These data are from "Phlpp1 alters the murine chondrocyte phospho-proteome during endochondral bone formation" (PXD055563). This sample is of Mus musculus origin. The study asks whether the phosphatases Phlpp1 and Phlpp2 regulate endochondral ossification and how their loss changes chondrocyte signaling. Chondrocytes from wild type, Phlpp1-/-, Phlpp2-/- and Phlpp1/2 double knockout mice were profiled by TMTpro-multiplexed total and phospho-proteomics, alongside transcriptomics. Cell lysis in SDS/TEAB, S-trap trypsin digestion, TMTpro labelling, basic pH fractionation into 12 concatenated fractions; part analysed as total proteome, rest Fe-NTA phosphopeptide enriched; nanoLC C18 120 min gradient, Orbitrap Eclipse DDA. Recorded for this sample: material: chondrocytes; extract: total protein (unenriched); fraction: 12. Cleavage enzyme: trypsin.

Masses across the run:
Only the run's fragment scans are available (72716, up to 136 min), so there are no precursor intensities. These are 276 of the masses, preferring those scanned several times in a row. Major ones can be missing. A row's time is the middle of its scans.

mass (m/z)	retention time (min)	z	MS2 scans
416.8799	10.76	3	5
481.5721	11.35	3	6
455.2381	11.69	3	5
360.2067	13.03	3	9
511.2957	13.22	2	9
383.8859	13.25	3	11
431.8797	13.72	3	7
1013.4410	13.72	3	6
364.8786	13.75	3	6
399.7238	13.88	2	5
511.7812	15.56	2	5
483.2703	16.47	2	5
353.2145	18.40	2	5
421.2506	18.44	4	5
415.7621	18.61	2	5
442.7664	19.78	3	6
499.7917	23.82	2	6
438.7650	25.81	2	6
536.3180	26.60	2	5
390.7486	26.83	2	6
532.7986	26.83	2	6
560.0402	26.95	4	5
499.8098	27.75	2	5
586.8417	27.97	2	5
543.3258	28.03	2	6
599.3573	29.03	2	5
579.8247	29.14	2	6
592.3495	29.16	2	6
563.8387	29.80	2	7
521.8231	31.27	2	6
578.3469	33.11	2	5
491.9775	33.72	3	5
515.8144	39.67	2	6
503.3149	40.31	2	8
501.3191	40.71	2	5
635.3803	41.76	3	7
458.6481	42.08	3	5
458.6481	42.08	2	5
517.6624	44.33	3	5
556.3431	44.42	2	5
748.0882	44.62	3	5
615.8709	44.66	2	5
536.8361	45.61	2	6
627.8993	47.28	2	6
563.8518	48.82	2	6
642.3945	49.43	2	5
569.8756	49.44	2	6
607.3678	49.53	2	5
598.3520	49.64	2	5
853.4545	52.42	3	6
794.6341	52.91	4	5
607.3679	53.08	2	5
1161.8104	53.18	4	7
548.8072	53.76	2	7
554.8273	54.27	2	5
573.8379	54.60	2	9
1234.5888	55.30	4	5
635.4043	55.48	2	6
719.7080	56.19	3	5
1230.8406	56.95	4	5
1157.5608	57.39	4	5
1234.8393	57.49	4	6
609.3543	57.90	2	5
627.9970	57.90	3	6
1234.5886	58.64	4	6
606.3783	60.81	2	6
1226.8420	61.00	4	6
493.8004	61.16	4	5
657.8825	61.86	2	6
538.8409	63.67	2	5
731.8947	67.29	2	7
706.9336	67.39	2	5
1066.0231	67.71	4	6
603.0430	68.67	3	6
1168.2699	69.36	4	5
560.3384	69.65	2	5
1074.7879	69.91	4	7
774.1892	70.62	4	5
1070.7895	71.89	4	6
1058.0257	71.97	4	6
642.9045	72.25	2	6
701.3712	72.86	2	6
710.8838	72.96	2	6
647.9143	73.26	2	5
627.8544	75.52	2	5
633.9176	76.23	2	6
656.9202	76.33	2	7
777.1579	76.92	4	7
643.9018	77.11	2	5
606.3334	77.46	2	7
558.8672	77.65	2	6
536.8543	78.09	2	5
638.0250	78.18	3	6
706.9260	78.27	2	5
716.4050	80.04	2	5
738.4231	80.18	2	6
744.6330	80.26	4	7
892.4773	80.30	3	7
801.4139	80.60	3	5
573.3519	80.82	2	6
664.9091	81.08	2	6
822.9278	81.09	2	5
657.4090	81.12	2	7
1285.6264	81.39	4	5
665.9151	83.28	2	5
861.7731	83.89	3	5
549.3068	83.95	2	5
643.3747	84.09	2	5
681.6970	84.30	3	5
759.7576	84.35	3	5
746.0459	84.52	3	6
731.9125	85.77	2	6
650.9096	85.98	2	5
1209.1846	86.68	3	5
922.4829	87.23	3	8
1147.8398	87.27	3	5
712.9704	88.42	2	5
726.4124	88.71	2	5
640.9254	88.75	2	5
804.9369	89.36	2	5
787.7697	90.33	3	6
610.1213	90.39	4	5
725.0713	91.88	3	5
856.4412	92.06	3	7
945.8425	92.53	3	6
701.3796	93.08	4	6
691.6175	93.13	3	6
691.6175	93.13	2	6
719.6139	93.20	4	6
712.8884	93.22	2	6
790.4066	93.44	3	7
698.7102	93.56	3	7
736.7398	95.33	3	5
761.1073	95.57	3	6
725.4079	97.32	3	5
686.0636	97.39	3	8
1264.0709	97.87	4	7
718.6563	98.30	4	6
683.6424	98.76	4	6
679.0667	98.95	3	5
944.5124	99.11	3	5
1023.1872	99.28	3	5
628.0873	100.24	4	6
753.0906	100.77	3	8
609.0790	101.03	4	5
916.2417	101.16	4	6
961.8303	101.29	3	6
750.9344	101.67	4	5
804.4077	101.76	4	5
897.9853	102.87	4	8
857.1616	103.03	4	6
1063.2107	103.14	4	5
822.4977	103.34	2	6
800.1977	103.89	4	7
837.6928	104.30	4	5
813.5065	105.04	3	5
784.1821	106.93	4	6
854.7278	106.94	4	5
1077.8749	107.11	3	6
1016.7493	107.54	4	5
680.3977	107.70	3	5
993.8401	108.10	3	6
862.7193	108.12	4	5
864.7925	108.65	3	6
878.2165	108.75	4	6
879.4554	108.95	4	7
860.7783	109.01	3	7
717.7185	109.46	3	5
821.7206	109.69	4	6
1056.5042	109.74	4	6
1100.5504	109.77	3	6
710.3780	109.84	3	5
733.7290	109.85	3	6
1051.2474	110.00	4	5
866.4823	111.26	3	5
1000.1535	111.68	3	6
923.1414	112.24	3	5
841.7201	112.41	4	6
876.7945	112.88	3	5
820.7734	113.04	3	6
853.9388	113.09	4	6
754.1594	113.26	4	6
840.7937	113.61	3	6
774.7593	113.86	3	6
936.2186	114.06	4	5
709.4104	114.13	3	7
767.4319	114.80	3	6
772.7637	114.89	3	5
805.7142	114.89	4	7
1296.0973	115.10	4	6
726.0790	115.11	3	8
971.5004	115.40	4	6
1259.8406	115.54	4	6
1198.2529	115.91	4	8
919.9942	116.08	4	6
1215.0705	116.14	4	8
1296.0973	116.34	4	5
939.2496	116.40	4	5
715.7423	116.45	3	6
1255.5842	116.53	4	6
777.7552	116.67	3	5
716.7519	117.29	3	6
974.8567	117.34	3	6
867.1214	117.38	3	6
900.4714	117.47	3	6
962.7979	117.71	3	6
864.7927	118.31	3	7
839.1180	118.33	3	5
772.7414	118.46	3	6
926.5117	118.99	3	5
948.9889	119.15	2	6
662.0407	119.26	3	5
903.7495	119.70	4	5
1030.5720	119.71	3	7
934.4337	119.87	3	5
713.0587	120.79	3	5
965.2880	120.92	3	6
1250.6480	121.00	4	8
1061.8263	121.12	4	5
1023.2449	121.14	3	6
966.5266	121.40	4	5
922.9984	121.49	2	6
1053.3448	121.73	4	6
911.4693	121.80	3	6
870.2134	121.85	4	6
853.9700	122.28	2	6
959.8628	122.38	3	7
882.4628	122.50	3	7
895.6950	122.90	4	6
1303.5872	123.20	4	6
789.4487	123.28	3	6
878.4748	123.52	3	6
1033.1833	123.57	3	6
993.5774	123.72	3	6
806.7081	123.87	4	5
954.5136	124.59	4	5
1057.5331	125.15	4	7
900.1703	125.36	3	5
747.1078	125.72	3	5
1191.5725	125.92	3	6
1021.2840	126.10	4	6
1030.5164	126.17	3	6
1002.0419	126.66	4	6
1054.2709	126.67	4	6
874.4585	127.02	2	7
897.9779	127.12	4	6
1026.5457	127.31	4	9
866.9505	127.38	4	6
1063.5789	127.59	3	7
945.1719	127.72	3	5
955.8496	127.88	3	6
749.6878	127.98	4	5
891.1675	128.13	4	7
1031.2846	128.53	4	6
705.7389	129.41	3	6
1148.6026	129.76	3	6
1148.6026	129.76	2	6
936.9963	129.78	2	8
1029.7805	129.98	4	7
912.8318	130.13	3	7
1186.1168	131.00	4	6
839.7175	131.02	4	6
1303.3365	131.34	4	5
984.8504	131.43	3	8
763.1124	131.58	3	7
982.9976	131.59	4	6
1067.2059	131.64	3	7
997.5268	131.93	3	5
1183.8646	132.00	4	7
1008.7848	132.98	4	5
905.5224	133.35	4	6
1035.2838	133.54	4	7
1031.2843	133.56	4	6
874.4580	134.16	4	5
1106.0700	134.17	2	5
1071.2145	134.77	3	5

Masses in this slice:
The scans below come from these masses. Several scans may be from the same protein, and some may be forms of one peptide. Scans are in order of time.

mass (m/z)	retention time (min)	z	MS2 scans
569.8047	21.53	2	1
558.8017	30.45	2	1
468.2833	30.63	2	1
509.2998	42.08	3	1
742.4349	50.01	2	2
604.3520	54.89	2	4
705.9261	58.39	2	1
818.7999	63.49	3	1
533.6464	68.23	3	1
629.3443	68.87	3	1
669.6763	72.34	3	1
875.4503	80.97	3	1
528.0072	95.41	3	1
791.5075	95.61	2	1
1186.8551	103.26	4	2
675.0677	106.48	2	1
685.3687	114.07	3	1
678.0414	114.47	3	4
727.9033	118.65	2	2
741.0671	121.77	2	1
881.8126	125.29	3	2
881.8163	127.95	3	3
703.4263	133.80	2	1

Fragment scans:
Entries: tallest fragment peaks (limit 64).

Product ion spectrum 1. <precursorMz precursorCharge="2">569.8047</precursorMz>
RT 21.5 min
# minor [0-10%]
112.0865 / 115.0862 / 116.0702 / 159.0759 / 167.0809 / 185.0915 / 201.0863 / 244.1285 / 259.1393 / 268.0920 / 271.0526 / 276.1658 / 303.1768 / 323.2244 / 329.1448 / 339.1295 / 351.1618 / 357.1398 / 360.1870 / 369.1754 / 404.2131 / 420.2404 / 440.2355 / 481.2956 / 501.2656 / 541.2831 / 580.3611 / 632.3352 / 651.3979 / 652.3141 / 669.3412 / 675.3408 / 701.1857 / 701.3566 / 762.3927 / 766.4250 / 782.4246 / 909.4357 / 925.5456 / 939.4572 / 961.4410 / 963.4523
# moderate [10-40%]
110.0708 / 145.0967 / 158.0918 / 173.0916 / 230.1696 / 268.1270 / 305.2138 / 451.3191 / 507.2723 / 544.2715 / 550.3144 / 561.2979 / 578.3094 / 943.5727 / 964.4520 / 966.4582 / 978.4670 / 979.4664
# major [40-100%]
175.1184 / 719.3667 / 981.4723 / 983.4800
Fragment matches:
m/z 175.12: y1+
m/z 276.17: y2+
m/z 561.30: y5+
m/z 632.34: y6+
m/z 719.37: y7+
m/z 360.19: y7++
m/z 420.24: b1+
m/z 507.27: b2+
m/z 578.31: b3+
m/z 762.39: b5+
m/z 158.09: y1-NH3+
m/z 259.14: y2-NH3+
m/z 544.27: y5-NH3+
m/z 701.36: y7-H2O+
m/z 550.31: a3+
m/z 112.09: Imm-R-NH3
m/z 305.21: intact tag
Sequence: [+304.2071]-N[+0.9840]SAPSTTR
ID confidence: 0.99

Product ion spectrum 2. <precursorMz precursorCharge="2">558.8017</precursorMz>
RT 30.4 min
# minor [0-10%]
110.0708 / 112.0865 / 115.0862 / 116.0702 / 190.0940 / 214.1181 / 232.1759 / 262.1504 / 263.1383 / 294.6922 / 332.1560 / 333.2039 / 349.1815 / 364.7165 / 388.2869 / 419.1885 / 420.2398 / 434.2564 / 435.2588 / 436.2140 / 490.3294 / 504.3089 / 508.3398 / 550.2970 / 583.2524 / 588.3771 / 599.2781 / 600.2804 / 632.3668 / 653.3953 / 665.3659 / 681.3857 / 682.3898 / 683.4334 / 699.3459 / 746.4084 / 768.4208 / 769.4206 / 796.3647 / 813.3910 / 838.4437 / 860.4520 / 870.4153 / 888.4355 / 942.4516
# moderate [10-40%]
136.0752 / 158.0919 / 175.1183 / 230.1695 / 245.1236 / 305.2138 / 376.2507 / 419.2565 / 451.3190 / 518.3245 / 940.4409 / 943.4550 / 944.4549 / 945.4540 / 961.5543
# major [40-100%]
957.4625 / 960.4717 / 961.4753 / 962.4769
Fragment matches:
m/z 175.12: y1+
m/z 262.15: y2+
m/z 349.18: y3+
m/z 436.21: y4+
m/z 599.28: y5+
m/z 419.26: b1+
m/z 518.32: b2+
m/z 681.39: b3+
m/z 768.42: b4+
m/z 158.09: y1-NH3+
m/z 245.12: y2-NH3+
m/z 332.16: y3-NH3+
m/z 419.19: y4-NH3+
m/z 490.33: a2+
m/z 653.40: a3+
m/z 112.09: Imm-R-NH3
m/z 136.08: Imm-Y
m/z 305.21: intact tag
Sequence: [+304.2071]-NVYSSSR
ID confidence: 0.99

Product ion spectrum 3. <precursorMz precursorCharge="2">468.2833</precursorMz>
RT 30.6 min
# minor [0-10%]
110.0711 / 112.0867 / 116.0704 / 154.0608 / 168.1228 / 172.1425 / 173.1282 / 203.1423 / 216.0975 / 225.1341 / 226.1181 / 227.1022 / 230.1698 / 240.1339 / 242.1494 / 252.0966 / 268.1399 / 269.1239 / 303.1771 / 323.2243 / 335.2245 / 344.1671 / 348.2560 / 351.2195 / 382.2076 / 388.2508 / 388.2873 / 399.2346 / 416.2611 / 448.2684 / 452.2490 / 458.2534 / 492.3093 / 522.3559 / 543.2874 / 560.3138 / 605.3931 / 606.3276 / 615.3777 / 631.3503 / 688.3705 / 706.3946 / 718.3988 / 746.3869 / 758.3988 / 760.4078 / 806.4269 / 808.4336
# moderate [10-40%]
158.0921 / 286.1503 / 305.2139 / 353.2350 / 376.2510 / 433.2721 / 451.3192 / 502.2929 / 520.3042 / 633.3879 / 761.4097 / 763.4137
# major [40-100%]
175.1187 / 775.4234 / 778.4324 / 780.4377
Fragment matches:
m/z 175.12: y1+
m/z 303.18: y3+
m/z 416.26: y4+
m/z 560.31: y6+
m/z 376.25: b1+
m/z 433.27: b2+
m/z 520.30: b3+
m/z 633.39: b4+
m/z 158.09: y1-NH3+
m/z 286.15: y3-NH3+
m/z 399.23: y4-NH3+
m/z 543.29: y6-NH3+
m/z 502.29: b3-H2O+
m/z 615.38: b4-H2O+
m/z 348.26: a1+
m/z 492.31: a3+
m/z 605.39: a4+
m/z 242.15: internal-LAG
m/z 112.09: Imm-R-NH3
m/z 305.21: intact tag
Sequence: [+304.2071]-AGSLAGR
ID confidence: 0.90

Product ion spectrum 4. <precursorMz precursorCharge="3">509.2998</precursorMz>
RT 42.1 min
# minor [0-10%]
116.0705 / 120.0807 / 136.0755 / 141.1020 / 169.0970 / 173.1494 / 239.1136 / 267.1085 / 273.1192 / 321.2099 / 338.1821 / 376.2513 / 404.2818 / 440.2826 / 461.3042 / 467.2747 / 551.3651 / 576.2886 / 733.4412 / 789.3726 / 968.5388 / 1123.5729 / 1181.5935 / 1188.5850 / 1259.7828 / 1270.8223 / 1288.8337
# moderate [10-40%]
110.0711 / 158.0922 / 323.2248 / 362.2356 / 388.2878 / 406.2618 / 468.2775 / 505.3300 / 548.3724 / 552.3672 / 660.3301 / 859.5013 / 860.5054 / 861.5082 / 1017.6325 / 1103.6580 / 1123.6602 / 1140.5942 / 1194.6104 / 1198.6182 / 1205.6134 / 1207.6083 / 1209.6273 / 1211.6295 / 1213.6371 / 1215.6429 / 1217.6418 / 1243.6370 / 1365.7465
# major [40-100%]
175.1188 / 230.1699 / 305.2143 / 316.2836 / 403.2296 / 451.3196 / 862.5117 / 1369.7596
Fragment matches:
m/z 175.12: y1+
m/z 403.23: y3+
m/z 660.33: y6+
m/z 789.37: y7+
m/z 1123.66: b5+
m/z 158.09: y1-NH3+
m/z 273.12: y2-NH3+
m/z 305.21: intact tag
Sequence: [+304.2071]-K[+304.2071]EAADLDR
ID confidence: 0.98

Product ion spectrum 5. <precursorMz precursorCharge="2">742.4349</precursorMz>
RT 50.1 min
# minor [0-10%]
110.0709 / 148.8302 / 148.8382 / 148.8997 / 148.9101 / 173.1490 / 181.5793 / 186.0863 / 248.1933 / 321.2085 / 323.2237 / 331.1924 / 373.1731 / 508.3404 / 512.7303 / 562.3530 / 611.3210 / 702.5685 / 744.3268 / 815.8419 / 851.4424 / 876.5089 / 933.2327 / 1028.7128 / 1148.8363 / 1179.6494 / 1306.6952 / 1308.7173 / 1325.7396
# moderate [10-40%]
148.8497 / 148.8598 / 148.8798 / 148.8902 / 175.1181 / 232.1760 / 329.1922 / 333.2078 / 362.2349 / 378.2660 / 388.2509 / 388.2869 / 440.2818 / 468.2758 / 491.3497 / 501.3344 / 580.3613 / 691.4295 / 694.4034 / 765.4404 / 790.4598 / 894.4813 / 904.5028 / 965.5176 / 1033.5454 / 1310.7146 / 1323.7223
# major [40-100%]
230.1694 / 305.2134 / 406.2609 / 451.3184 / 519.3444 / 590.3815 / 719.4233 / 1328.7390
Fragment matches:
m/z 451.32: y1+
m/z 580.36: y2+
m/z 694.40: y3+
m/z 765.44: y4+
m/z 894.48: y5+
m/z 965.52: y6+
m/z 406.26: b1+
m/z 519.34: b2+
m/z 590.38: b3+
m/z 719.42: b4+
m/z 790.46: b5+
m/z 904.50: b6+
m/z 1033.55: b7+
m/z 562.35: y2-H2O+
m/z 501.33: b2-H2O+
m/z 378.27: a1+
m/z 491.35: a2+
m/z 691.43: a4+
m/z 876.51: a6+
m/z 186.09: internal-AN
m/z 305.21: intact tag
Sequence: [+304.2071]-TIAEANEK[+304.2071]
ID confidence: 0.99

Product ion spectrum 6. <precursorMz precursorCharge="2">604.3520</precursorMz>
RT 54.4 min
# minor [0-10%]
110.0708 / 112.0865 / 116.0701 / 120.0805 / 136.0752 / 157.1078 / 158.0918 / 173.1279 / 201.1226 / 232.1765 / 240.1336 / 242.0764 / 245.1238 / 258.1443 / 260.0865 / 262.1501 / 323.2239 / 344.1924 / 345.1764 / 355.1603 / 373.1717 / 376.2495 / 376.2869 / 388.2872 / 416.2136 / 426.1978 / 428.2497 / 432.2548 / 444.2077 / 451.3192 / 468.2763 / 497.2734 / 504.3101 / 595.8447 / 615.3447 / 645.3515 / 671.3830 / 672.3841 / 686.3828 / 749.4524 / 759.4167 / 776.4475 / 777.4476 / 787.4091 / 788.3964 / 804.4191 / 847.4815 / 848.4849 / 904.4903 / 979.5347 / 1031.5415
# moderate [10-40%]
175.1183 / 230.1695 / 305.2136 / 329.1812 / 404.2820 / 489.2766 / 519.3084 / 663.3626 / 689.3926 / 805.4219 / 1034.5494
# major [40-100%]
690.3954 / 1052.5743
Fragment matches:
m/z 175.12: y1+
m/z 262.15: y2+
m/z 432.25: y4+
m/z 689.39: y7+
m/z 804.42: y8+
m/z 404.28: b1+
m/z 519.31: b2+
m/z 663.36: b4+
m/z 776.45: b5+
m/z 847.48: b6+
m/z 157.11: y1-H2O+
m/z 158.09: y1-NH3+
m/z 245.12: y2-NH3+
m/z 344.19: y3-NH3+
m/z 615.34: y6-NH3+
m/z 671.38: y7-H2O+
m/z 645.35: b4-H2O+
m/z 759.42: b5-NH3+
m/z 376.29: a1+
m/z 240.13: internal-GSL-H2O
m/z 242.08: internal-N[+0.9840]GS-H2O
m/z 258.14: internal-GSL
m/z 260.09: internal-N[+0.9840]GS
m/z 329.18: internal-GSLA
m/z 373.17: internal-N[+0.9840]GSL
m/z 112.09: Imm-R-NH3
m/z 305.21: intact tag
Sequence: [+304.2071]-VN[+0.9840]GSLAVSR
ID confidence: 0.99

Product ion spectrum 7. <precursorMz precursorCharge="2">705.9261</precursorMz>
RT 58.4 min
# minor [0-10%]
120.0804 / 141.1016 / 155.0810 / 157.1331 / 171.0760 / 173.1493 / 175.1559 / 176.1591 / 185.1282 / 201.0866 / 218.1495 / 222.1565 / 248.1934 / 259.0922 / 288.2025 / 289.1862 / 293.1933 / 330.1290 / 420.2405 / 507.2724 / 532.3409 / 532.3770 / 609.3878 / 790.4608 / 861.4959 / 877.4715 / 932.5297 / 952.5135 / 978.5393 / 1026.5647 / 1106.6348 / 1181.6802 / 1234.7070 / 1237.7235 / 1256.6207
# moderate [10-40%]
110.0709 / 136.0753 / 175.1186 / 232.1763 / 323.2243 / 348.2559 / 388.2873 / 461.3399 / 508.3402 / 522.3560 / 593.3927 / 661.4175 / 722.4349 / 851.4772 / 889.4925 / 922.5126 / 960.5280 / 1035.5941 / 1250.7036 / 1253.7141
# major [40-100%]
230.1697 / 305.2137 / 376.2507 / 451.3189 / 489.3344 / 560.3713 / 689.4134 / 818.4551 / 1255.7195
Fragment matches:
m/z 451.32: y1+
m/z 522.36: y2+
m/z 593.39: y3+
m/z 722.43: y4+
m/z 851.48: y5+
m/z 922.51: y6+
m/z 1035.59: y7+
m/z 376.25: b1+
m/z 489.33: b2+
m/z 560.37: b3+
m/z 689.41: b4+
m/z 818.46: b5+
m/z 889.49: b6+
m/z 960.53: b7+
m/z 348.26: a1+
m/z 461.34: a2+
m/z 532.38: a3+
m/z 661.42: a4+
m/z 790.46: a5+
m/z 861.50: a6+
m/z 932.53: a7+
m/z 157.13: internal-LA-CO
m/z 185.13: internal-LA
m/z 201.09: internal-AE
m/z 259.09: internal-EE
m/z 330.13: internal-AEE
m/z 305.21: intact tag
Sequence: [+304.2071]-ALAEEAAK[+304.2071]
ID confidence: 0.99

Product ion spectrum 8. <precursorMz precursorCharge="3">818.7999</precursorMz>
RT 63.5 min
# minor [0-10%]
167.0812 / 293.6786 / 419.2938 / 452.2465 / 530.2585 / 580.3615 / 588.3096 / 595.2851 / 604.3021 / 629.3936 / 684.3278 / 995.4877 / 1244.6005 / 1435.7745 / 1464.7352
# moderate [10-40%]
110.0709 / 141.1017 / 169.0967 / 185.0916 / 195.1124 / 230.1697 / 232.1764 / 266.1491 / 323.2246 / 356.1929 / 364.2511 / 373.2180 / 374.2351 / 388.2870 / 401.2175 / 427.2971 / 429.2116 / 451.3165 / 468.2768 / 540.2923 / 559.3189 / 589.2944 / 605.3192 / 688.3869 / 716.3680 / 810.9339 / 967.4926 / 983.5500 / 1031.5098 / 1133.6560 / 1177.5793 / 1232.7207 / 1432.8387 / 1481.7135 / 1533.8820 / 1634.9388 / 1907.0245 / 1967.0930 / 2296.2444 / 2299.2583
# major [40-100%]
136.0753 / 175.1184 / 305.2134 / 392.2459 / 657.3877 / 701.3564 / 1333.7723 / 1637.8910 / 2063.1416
Fragment matches:
m/z 175.12: y1+
m/z 373.22: y3+
m/z 604.30: y6+
m/z 701.36: y7+
m/z 1133.66: y8+
m/z 1232.72: y9+
m/z 1333.77: y10+
m/z 1432.84: y11+
m/z 1533.88: y12+
m/z 1634.94: y13+
m/z 983.55: y16++
m/z 2063.14: y17+
m/z 688.39: y17+++
m/z 392.25: b1+
m/z 657.39: b4+
m/z 356.19: y3-NH3+
m/z 684.33: y7-NH3+
m/z 364.25: a1+
m/z 629.39: a4+
m/z 141.10: internal-PA-CO
m/z 167.08: internal-PS-H2O
m/z 169.10: internal-PA
m/z 185.09: internal-PS
m/z 195.11: internal-PP
m/z 266.15: internal-PPA
m/z 429.21: internal-PPAY
m/z 530.26: internal-PPAYT
m/z 136.08: Imm-Y
m/z 305.21: intact tag
Sequence: [+304.2071]-SPPAYTTVTVK[+304.2071]PSGSPTR
ID confidence: 0.99

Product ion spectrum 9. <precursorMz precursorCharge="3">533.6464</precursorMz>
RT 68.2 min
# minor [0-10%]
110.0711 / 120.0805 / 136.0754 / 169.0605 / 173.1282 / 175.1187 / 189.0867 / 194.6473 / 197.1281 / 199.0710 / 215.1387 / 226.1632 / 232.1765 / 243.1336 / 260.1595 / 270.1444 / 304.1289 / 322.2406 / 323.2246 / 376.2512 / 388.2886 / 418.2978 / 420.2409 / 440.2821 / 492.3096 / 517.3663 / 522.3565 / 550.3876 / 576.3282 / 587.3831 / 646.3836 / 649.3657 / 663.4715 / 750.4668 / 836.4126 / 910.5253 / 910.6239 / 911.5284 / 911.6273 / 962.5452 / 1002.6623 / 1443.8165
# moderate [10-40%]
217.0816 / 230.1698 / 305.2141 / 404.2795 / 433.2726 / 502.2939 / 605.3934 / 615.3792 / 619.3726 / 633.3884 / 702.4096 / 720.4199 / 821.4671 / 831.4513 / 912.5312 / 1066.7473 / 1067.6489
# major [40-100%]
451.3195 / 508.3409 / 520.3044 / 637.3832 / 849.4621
Fragment matches:
m/z 451.32: y1+
m/z 226.16: y1++
m/z 508.34: y2+
m/z 637.38: y3+
m/z 750.47: y4+
m/z 433.27: b1+
m/z 520.30: b2+
m/z 633.39: b3+
m/z 720.42: b4+
m/z 849.46: b5+
m/z 962.55: b6+
m/z 619.37: y3-H2O+
m/z 502.29: b2-H2O+
m/z 615.38: b3-H2O+
m/z 702.41: b4-H2O+
m/z 831.45: b5-H2O+
m/z 492.31: a2+
m/z 605.39: a3+
m/z 821.47: a5+
m/z 189.09: internal-SE-CO
m/z 199.07: internal-SE-H2O
m/z 215.14: internal-EL-CO
m/z 217.08: internal-SE
m/z 243.13: internal-EL
m/z 305.21: intact tag
Sequence: [+304.2071]-QSISELEGK[+304.2071]
ID confidence: 0.99

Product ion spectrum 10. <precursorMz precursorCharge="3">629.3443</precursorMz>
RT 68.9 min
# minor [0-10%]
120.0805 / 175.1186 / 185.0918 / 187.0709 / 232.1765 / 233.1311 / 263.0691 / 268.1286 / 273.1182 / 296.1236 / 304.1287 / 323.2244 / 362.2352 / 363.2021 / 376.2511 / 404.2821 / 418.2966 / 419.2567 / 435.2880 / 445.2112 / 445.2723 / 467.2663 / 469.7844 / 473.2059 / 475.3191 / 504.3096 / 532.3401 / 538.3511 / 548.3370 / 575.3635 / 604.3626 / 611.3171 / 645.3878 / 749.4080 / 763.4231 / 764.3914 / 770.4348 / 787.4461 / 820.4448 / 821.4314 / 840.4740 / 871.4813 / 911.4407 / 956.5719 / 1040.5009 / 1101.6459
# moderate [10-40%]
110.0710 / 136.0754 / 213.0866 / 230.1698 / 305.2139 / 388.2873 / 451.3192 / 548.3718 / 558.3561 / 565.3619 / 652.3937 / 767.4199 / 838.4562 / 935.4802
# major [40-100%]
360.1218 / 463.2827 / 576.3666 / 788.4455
Fragment matches:
m/z 451.32: y1+
m/z 565.36: y2+
m/z 652.39: y3+
m/z 767.42: y4+
m/z 838.46: y5+
m/z 362.24: b1+
m/z 463.28: b2+
m/z 576.37: b3+
m/z 788.45: b5+
m/z 935.48: b6+
m/z 548.34: y2-NH3+
m/z 749.41: y4-H2O+
m/z 820.44: y5-H2O+
m/z 821.43: y5-NH3+
m/z 467.27: y6-H2O++
m/z 445.27: b2-H2O+
m/z 558.36: b3-H2O+
m/z 770.43: b5-H2O+
m/z 871.48: b6-CH4SO+
m/z 435.29: a2+
m/z 548.37: a3+
m/z 185.09: internal-PD-CO
m/z 187.07: internal-AD
m/z 213.09: internal-PD
m/z 263.07: internal-DM[+15.9949]
m/z 360.12: internal-PDM[+15.9949]
m/z 473.21: internal-IPDM[+15.9949]
m/z 305.21: intact tag
Sequence: [+304.2071]-GTIPDM[+15.9949]IADSNK[+304.2071]
ID confidence: 0.99

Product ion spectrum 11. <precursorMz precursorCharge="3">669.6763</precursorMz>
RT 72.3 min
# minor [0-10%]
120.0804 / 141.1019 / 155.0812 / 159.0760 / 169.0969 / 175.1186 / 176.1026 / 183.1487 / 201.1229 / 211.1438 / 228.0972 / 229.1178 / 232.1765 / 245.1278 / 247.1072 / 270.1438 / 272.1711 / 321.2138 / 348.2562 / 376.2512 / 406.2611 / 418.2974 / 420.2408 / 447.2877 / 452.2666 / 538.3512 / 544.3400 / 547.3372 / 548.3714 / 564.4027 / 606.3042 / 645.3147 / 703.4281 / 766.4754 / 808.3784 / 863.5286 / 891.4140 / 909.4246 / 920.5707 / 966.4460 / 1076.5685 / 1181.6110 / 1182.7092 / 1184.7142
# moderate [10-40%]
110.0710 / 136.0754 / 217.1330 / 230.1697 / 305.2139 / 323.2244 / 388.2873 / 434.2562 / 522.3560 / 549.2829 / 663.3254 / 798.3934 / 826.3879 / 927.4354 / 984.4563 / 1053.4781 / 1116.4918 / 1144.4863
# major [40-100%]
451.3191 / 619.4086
Fragment matches:
m/z 451.32: y1+
m/z 522.36: y2+
m/z 619.41: y3+
m/z 766.48: y4+
m/z 863.53: y5+
m/z 434.26: b1+
m/z 549.28: b2+
m/z 606.30: b3+
m/z 663.33: b4+
m/z 826.39: b5+
m/z 927.44: b6+
m/z 984.46: b7+
m/z 1144.49: b8+
m/z 645.31: b4-H2O+
m/z 808.38: b5-H2O+
m/z 909.42: b6-H2O+
m/z 966.45: b7-H2O+
m/z 406.26: a1+
m/z 798.39: a5+
m/z 1116.49: a8+
m/z 141.10: internal-PA-CO
m/z 159.08: internal-TG
m/z 169.10: internal-PA
m/z 217.13: internal-PF-CO
m/z 245.13: internal-PF
m/z 120.08: Imm-F
m/z 136.08: Imm-Y
m/z 305.21: intact tag
Sequence: [+304.2071]-EN[+0.9840]GGYTGC[+57.0215]PFPAK[+304.2071]
ID confidence: 0.99

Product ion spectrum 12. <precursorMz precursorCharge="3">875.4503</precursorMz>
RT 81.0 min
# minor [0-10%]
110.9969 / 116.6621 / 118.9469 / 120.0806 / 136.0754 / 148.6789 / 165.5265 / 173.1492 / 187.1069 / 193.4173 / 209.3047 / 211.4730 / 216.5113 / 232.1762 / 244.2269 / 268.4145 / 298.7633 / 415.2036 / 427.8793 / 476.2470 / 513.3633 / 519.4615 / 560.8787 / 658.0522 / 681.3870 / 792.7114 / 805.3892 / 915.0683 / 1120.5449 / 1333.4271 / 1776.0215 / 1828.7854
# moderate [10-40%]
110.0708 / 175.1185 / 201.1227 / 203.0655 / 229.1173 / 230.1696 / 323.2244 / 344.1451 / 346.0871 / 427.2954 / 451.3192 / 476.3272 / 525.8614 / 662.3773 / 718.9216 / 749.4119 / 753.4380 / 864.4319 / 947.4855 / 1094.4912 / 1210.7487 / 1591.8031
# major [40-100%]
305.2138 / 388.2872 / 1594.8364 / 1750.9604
Fragment matches: nothing assigned
Sequence: unassigned

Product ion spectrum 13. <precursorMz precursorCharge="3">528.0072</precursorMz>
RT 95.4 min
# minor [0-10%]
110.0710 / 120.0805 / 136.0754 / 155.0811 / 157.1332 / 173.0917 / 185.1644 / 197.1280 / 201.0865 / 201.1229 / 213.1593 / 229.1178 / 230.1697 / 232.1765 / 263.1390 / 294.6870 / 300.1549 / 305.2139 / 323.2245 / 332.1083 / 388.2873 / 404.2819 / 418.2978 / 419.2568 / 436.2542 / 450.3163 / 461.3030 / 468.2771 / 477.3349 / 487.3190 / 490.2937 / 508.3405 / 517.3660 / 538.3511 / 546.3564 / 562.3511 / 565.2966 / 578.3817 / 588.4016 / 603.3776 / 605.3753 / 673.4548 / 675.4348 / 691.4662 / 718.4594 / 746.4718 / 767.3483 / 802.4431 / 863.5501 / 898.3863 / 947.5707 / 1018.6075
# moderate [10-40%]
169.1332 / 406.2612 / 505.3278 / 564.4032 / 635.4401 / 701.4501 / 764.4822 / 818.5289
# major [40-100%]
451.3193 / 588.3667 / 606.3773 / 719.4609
Fragment matches:
m/z 451.32: y1+
m/z 564.40: y2+
m/z 635.44: y3+
m/z 764.48: y4+
m/z 863.55: y5+
m/z 406.26: b1+
m/z 505.33: b2+
m/z 606.38: b3+
m/z 719.46: b4+
m/z 818.53: b5+
m/z 947.57: b6+
m/z 1018.61: b7+
m/z 746.47: y4-H2O+
m/z 487.32: b2-H2O+
m/z 588.37: b3-H2O+
m/z 701.45: b4-H2O+
m/z 477.33: a2+
m/z 578.38: a3+
m/z 691.47: a4+
m/z 173.09: internal-EA-CO
m/z 185.16: internal-LV-CO
m/z 201.09: internal-EA
m/z 201.12: internal-VT
m/z 213.16: internal-LV
m/z 229.12: internal-VE
m/z 300.15: internal-VEA
m/z 305.21: intact tag
Sequence: [+304.2071]-TVTLVEAIK[+304.2071]
ID confidence: 0.99

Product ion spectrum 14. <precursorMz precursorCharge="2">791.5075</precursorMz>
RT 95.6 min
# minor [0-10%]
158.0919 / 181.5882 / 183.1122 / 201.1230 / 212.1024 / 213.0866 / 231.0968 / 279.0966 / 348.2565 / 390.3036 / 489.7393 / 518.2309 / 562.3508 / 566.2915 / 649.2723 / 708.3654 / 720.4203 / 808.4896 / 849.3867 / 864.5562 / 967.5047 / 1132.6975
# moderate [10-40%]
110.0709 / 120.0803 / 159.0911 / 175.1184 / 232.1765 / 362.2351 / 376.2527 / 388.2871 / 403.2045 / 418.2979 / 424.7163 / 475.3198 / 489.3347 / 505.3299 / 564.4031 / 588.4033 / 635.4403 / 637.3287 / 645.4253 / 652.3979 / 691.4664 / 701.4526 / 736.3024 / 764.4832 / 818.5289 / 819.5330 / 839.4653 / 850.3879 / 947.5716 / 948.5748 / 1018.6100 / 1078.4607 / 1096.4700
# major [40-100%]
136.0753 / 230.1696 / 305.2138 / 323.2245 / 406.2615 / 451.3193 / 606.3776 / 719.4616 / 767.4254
Same neutral mass as scan 13, at another charge and at about the same time. Recurring here: scan 13's b4+, b5+, b6+, b7+, y1+, y2+, y3+ and y4+.
Fragment matches:
m/z 451.32: y1+
m/z 564.40: y2+
m/z 635.44: y3+
m/z 764.48: y4+
m/z 406.26: b1+
m/z 505.33: b2+
m/z 606.38: b3+
m/z 719.46: b4+
m/z 818.53: b5+
m/z 947.57: b6+
m/z 1018.61: b7+
m/z 701.45: b4-H2O+
m/z 691.47: a4+
m/z 305.21: intact tag
Sequence: [+304.2071]-TVTLVEAIK[+304.2071]
ID confidence: 0.99

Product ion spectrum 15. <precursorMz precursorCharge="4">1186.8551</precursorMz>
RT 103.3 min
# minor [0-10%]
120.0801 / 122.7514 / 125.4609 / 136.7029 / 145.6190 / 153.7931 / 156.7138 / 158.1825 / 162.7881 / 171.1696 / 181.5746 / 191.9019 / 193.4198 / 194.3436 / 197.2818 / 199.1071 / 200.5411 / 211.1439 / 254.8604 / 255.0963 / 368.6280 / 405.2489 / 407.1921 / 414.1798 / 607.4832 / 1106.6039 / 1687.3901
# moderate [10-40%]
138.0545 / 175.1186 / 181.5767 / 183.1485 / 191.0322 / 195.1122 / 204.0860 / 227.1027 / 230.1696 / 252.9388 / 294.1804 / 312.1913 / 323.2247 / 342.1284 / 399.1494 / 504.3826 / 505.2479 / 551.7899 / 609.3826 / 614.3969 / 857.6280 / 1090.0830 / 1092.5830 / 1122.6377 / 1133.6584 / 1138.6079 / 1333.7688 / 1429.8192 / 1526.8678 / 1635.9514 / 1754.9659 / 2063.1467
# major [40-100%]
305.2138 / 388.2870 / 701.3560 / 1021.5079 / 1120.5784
Compared with scan 8, this peptide measures about 2290.01 Da heavier. Shared peaks include scan 8's y1+, y7+, y8+, y10+ and y17+.
Fragment matches:
m/z 175.12: y1+
m/z 701.36: y7+
m/z 1133.66: y8+
m/z 1333.77: y10+
m/z 2063.15: y17+
m/z 1021.51: b6+
m/z 1120.58: b7+
m/z 255.10: b2-H2O+
m/z 551.79: b7-H2O++
m/z 1092.58: a7+
m/z 294.18: internal-PIT-H2O
m/z 312.19: internal-PIT
m/z 342.13: internal-PED
m/z 399.15: internal-GPED
m/z 120.08: Imm-F
m/z 305.21: intact tag
Sequence: [+42.0106]-TENSDK[+304.2071]VPITMVGPEDVEFC[+57.0215]SPPAYTTVTVK[+304.2071]PSGSPTR
ID confidence: 0.60
Next best: none of these (0.40)

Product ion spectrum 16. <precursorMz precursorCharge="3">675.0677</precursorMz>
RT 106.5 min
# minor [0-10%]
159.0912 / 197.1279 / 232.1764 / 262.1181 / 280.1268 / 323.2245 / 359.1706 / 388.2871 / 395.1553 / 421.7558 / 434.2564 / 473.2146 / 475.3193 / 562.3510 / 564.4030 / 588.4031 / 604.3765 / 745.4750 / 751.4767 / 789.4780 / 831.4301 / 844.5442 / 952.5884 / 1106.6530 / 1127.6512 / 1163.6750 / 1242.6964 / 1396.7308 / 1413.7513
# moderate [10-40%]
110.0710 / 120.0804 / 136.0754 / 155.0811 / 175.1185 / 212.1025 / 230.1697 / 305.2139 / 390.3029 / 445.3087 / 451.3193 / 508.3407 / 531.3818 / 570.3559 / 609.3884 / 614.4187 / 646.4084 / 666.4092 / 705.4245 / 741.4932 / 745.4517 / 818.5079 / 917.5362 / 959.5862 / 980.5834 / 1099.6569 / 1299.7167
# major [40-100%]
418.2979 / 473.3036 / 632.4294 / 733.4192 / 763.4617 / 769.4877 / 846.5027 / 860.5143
Fragment matches:
m/z 451.32: y1+
m/z 508.34: y2+
m/z 609.39: y3+
m/z 666.41: y4+
m/z 763.46: y5+
m/z 860.51: y6+
m/z 917.54: y7+
m/z 473.30: b2+
m/z 570.36: b3+
m/z 733.42: b4+
m/z 846.50: b5+
m/z 959.59: b6+
m/z 1106.65: b7+
m/z 1163.68: b8+
m/z 745.45: y5-H2O+
m/z 421.76: y6-H2O++
m/z 445.31: a2+
m/z 705.42: a4+
m/z 818.51: a5+
m/z 155.08: internal-GP
m/z 120.08: Imm-F
m/z 136.08: Imm-Y
m/z 305.21: intact tag
Sequence: [+304.2071]-PAPYIIFGPPGTGK[+304.2071]
ID confidence: 0.99

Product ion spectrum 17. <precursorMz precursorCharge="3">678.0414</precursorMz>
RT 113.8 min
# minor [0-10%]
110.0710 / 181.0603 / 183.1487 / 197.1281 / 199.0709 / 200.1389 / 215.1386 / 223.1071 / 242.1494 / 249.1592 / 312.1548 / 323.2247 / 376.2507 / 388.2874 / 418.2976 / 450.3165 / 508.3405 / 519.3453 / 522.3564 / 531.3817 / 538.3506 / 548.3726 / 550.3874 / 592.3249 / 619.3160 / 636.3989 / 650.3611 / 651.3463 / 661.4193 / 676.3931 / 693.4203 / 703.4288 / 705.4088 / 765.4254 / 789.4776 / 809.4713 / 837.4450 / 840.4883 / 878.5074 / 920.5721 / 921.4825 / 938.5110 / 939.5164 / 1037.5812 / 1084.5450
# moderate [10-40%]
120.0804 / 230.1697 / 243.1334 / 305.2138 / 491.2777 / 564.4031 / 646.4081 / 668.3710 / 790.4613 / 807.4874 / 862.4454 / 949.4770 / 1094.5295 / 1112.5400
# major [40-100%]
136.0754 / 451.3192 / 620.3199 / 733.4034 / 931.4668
Fragment matches:
m/z 451.32: y1+
m/z 564.40: y2+
m/z 807.49: y4+
m/z 920.57: y5+
m/z 650.36: y8++
m/z 376.25: b1+
m/z 491.28: b2+
m/z 620.32: b3+
m/z 733.40: b4+
m/z 862.45: b5+
m/z 949.48: b6+
m/z 1112.54: b7+
m/z 661.42: y3-NH3+
m/z 789.48: y4-H2O+
m/z 790.46: y4-NH3+
m/z 931.47: b6-H2O+
m/z 1094.53: b7-H2O+
m/z 592.32: a3+
m/z 705.41: a4+
m/z 921.48: a6+
m/z 1084.55: a7+
m/z 215.14: internal-EI-CO
m/z 243.13: internal-EI
m/z 136.08: Imm-Y
m/z 305.21: intact tag
Sequence: [+304.2071]-ADEIESYLENLK[+304.2071]
ID confidence: 0.99

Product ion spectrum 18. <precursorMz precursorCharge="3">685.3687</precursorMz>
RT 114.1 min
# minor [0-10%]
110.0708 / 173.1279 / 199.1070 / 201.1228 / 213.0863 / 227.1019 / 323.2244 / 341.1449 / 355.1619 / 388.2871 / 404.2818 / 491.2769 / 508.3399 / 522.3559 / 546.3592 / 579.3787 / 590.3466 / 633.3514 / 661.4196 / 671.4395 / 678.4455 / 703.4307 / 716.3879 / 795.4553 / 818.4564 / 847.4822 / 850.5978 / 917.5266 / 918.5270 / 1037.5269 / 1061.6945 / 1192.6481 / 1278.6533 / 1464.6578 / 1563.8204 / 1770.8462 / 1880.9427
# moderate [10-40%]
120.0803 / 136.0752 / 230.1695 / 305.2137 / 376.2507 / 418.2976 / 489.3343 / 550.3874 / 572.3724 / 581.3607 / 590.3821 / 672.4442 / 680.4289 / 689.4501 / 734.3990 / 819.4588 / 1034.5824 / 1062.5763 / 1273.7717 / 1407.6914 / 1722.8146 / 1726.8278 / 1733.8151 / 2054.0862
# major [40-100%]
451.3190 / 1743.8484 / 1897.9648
Fragment matches:
m/z 451.32: y1+
m/z 678.45: y3+
m/z 1192.65: y7+
m/z 1563.82: y10+
m/z 376.25: b1+
m/z 491.28: b2+
m/z 661.42: y3-NH3+
m/z 2054.09: parent+
m/z 136.08: Imm-Y
m/z 305.21: intact tag
Sequence: [+304.2071]-ADEIESYLENLK[+304.2071] with a sodium ion in place of a proton (+21.982 Da); the site is not settled
ID confidence: 0.40
Next best: none of these (0.60)

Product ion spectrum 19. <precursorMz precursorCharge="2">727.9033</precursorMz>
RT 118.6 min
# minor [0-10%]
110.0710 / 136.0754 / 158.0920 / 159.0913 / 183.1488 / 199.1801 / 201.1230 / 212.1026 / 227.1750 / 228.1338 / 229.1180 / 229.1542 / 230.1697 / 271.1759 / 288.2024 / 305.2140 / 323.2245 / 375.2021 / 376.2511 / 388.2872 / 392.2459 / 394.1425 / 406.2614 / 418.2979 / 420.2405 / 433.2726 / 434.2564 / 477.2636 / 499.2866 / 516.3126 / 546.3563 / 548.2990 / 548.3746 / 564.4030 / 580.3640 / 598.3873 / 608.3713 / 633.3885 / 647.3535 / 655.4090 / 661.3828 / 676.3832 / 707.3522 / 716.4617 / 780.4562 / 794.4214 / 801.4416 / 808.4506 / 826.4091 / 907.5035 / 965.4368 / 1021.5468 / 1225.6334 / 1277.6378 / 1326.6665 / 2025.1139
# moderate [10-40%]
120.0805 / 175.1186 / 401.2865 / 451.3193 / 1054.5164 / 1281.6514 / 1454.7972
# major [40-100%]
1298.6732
Fragment matches:
m/z 175.12: y1+
m/z 288.20: y2+
m/z 401.29: y3+
m/z 516.31: y4+
m/z 647.35: y5+
m/z 794.42: y6+
m/z 907.50: y7+
m/z 1021.55: y8+
m/z 434.26: b1+
m/z 548.30: b2+
m/z 661.38: b3+
m/z 808.45: b4+
m/z 1054.52: b6+
m/z 158.09: y1-NH3+
m/z 271.18: y2-NH3+
m/z 499.29: y4-NH3+
m/z 406.26: a1+
m/z 633.39: a3+
m/z 780.46: a4+
m/z 1454.80: parent+
m/z 375.20: internal-NLF
m/z 394.14: internal-FMD
m/z 120.08: Imm-F
m/z 305.21: intact tag
Sequence: [+304.2071]-ENLFMDLLR
ID confidence: 0.99

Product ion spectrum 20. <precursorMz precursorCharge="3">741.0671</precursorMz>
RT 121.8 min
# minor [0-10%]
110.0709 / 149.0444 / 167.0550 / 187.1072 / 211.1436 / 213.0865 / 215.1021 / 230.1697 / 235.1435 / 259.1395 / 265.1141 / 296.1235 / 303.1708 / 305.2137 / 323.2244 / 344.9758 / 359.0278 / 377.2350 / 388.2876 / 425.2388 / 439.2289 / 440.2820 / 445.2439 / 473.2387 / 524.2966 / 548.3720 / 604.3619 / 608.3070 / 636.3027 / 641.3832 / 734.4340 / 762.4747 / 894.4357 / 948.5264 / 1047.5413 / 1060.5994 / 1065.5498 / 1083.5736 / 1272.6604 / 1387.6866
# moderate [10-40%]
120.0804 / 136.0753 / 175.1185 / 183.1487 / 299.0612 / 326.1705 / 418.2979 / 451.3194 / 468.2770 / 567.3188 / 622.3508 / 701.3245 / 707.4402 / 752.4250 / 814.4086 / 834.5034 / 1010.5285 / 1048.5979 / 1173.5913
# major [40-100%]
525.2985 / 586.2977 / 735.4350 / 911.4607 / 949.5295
Fragment matches:
m/z 175.12: y1+
m/z 439.23: y3+
m/z 586.30: y4+
m/z 701.32: y5+
m/z 814.41: y6+
m/z 911.46: y7+
m/z 1010.53: y8+
m/z 1173.59: y9+
m/z 1272.66: y10+
m/z 1387.69: y11+
m/z 468.28: b1+
m/z 525.30: b2+
m/z 622.35: b3+
m/z 735.44: b4+
m/z 834.50: b5+
m/z 949.53: b6+
m/z 1048.60: b7+
m/z 259.14: y2-NH3+
m/z 894.44: y7-NH3+
m/z 440.28: a1+
m/z 707.44: a4+
m/z 183.15: internal-PI-CO
m/z 187.11: internal-VD-CO
m/z 211.14: internal-PI
m/z 215.10: internal-VD
m/z 326.17: internal-PLD
m/z 425.24: internal-PIVD
m/z 473.24: internal-PLDF
m/z 636.30: internal-PLDFY
m/z 120.08: Imm-F
m/z 136.08: Imm-Y
m/z 305.21: intact tag
Sequence: [+304.2071]-YGPIVDVYVPLDFYTR
ID confidence: 0.99

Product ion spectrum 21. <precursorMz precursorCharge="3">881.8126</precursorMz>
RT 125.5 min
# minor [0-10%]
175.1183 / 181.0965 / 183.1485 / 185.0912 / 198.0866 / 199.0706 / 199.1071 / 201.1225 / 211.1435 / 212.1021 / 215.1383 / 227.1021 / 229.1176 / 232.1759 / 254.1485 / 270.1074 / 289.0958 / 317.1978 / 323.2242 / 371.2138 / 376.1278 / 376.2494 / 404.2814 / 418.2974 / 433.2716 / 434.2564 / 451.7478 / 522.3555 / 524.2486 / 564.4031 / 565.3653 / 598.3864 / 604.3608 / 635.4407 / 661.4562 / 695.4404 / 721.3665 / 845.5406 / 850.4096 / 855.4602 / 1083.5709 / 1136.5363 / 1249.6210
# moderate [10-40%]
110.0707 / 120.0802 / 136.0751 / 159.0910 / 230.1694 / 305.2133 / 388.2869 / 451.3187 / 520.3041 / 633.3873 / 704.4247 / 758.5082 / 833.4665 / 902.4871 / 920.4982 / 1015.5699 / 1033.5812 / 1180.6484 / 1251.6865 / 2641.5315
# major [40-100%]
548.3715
Fragment matches:
m/z 451.32: y1+
m/z 548.37: y2+
m/z 661.46: y3+
m/z 758.51: y4+
m/z 845.54: y5+
m/z 433.27: b1+
m/z 520.30: b2+
m/z 633.39: b3+
m/z 704.42: b4+
m/z 833.47: b5+
m/z 920.50: b6+
m/z 1033.58: b7+
m/z 1180.65: b8+
m/z 1251.69: b9+
m/z 902.49: b6-H2O+
m/z 1015.57: b7-H2O+
m/z 183.15: internal-PL-CO
m/z 185.09: internal-SP
m/z 201.12: internal-SL
m/z 211.14: internal-PL
m/z 120.08: Imm-F
m/z 159.09: Imm-W
m/z 305.21: intact tag
Sequence: [+304.2071]-QSLAESLFAWAC[+57.0215]Q[+0.9840]SPLPK[+304.2071] at M+1
ID confidence: 0.50
Next best: [+304.2071]-QSLAESLFAWAC[+57.0215]QSPLPK[+304.2071] at M+2 (0.40)
The extra dalton could be deamidation or an isotope peak.

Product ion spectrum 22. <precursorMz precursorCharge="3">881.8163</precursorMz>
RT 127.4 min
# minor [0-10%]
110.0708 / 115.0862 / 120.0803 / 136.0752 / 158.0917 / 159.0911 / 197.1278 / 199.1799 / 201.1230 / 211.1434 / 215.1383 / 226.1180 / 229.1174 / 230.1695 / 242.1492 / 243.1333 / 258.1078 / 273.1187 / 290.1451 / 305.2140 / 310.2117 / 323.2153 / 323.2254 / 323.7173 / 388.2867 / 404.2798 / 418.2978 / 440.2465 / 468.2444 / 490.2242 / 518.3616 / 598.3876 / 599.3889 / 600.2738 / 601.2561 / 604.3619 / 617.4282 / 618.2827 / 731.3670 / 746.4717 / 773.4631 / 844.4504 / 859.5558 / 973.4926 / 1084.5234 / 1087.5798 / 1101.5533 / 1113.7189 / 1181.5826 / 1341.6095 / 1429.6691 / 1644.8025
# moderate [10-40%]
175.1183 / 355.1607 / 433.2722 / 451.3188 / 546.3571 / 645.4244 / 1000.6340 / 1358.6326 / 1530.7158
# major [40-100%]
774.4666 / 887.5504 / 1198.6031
Fragment matches:
m/z 175.12: y1+
m/z 290.15: y2+
m/z 490.22: y4+
m/z 618.28: y5+
m/z 731.37: y6+
m/z 844.45: y7+
m/z 973.49: y8+
m/z 1101.55: y9+
m/z 1198.60: y10+
m/z 1358.63: y11+
m/z 1429.67: y12+
m/z 1530.72: y13+
m/z 433.27: b1+
m/z 546.36: b2+
m/z 645.42: b3+
m/z 774.47: b4+
m/z 887.55: b5+
m/z 1000.63: b6+
m/z 1113.72: b7+
m/z 158.09: y1-NH3+
m/z 273.12: y2-NH3+
m/z 600.27: y5-H2O+
m/z 601.26: y5-NH3+
m/z 1084.52: y9-NH3+
m/z 1181.58: y10-NH3+
m/z 1341.61: y11-NH3+
m/z 518.36: a2+
m/z 617.43: a3+
m/z 746.47: a4+
m/z 859.56: a5+
m/z 197.13: internal-LT-H2O
m/z 201.12: internal-VE-CO
m/z 215.14: internal-LT
m/z 226.12: internal-PQ
m/z 229.12: internal-VE
m/z 242.15: internal-IQ
m/z 243.13: internal-EI
m/z 258.11: internal-QE
m/z 355.16: internal-PQE
m/z 468.24: internal-PQEL
m/z 305.21: intact tag
Sequence: [+304.2071]-QLVEIILTAC[+57.0215]PQELIQAEDR
ID confidence: 0.99

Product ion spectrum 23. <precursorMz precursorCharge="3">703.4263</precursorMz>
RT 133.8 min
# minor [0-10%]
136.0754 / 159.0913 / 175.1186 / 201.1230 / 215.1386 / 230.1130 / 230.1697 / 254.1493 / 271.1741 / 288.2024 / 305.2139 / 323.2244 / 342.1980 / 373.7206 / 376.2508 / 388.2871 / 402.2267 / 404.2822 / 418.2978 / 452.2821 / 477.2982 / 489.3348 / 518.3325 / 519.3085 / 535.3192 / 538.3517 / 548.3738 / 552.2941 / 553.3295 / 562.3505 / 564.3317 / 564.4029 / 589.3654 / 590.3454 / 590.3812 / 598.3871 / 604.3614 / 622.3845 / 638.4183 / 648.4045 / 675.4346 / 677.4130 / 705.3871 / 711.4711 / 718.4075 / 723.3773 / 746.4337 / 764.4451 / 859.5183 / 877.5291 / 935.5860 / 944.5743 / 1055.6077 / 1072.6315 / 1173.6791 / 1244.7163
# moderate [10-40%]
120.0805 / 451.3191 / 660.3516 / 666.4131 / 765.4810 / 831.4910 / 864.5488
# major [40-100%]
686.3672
Fragment matches:
m/z 175.12: y1+
m/z 288.20: y2+
m/z 589.37: y5+
m/z 718.41: y6+
m/z 831.49: y7+
m/z 944.57: y8+
m/z 1072.63: y9+
m/z 1173.68: y10+
m/z 1244.72: y11+
m/z 452.28: b1+
m/z 553.33: b2+
m/z 666.41: b3+
m/z 765.48: b4+
m/z 864.55: b5+
m/z 935.59: b6+
m/z 271.17: y2-NH3+
m/z 1055.61: y9-NH3+
m/z 535.32: b2-H2O+
m/z 648.40: b3-H2O+
m/z 638.42: a3+
m/z 120.08: Imm-F
m/z 305.21: intact tag
Sequence: [+304.2071]-FTIVVATQLLESTLLR
ID confidence: 0.99

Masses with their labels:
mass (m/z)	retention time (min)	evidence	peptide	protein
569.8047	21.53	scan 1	[+304.2071]-N[+0.9840]SAPSTTR	Cnmd
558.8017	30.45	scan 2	[+304.2071]-NVYSSSR	Srsf10
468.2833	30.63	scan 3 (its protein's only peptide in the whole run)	[+304.2071]-AGSLAGR	Bcl11b (rests on one peptide)
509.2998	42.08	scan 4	[+304.2071]-K[+304.2071]EAADLDR	Lamc1
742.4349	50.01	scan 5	[+304.2071]-TIAEANEK[+304.2071]	Lamc1
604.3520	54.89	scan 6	[+304.2071]-VN[+0.9840]GSLAVSR	Ppm1a (or a close relative)
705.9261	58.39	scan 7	[+304.2071]-ALAEEAAK[+304.2071]	Lamc1
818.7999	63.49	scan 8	[+304.2071]-SPPAYTTVTVK[+304.2071]PSGSPTR	Cnmd
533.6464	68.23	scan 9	[+304.2071]-QSISELEGK[+304.2071]	Cnmd
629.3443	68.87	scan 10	[+304.2071]-GTIPDM[+15.9949]IADSNK[+304.2071]	Nae1
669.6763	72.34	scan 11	[+304.2071]-EN[+0.9840]GGYTGC[+57.0215]PFPAK[+304.2071]	Mov10
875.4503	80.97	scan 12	not assigned	-
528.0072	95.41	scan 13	[+304.2071]-TVTLVEAIK[+304.2071]	Mov10
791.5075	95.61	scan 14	[+304.2071]-TVTLVEAIK[+304.2071]	Mov10
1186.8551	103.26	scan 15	[+42.0106]-TENSDK[+304.2071]VPITMVGPEDVEFC[+57.0215]SPPAYTTVTVK[+304.2071]PSGSPTR (uncertain)	Cnmd, if the peptide is right
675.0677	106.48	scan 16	[+304.2071]-PAPYIIFGPPGTGK[+304.2071]	Mov10
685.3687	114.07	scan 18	[+304.2071]-ADEIESYLENLK[+304.2071] and a sodium ion in place of a proton (+21.982 Da), position not fixed by the fragments (only a guess)	Tmem87a, if the peptide is right
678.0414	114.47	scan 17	[+304.2071]-ADEIESYLENLK[+304.2071]	Tmem87a
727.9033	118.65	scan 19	[+304.2071]-ENLFMDLLR	Nup205
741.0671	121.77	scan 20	[+304.2071]-YGPIVDVYVPLDFYTR	Srsf10
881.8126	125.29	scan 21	[+304.2071]-QSLAESLFAWAC[+57.0215]Q[+0.9840]SPLPK[+304.2071] at M+1 (uncertain)	Nup205
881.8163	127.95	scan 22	[+304.2071]-QLVEIILTAC[+57.0215]PQELIQAEDR	Nup205
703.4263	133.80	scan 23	[+304.2071]-FTIVVATQLLESTLLR	Nae1

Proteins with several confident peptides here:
- Scans 1, 8 and 9: 3 peptides of Leukocyte cell-derived chemotaxin 1 (Cnmd, Q9Z1F6). These scans cover residues 22-39, 151-159 and 219-226 of its 334 residues. Scan 15 may belong here too.
- Scans 2 and 20: 2 peptides of Serine/arginine-rich splicing factor 10 (Srsf10, Q9R0U0). These scans cover residues 33-48 and 103-109 of its 262 residues.
- Scans 4, 5 and 7: 3 peptides of Laminin subunit gamma-1 (Lamc1, P02468). These scans cover residues 1289-1296, 1345-1352 and 1395-1402 of its 1607 residues.
- Scans 10 and 23: 2 peptides of NEDD8-activating enzyme E1 regulatory subunit (Nae1, Q8VBW6). These scans cover residues 123-138 and 327-338 of its 534 residues.
- Scans 11, 13, 14 and 16: 3 peptides of Putative helicase MOV-10 (Mov10, P23249). These scans cover residues 518-540 and 941-953 of its 1004 residues.
- Scans 19, 21 and 22: 3 peptides of MKIAA0225 protein (Nup205, Q6ZQG1). These scans cover residues 285-302, 919-927 and 1347-1366 of its 2067 residues.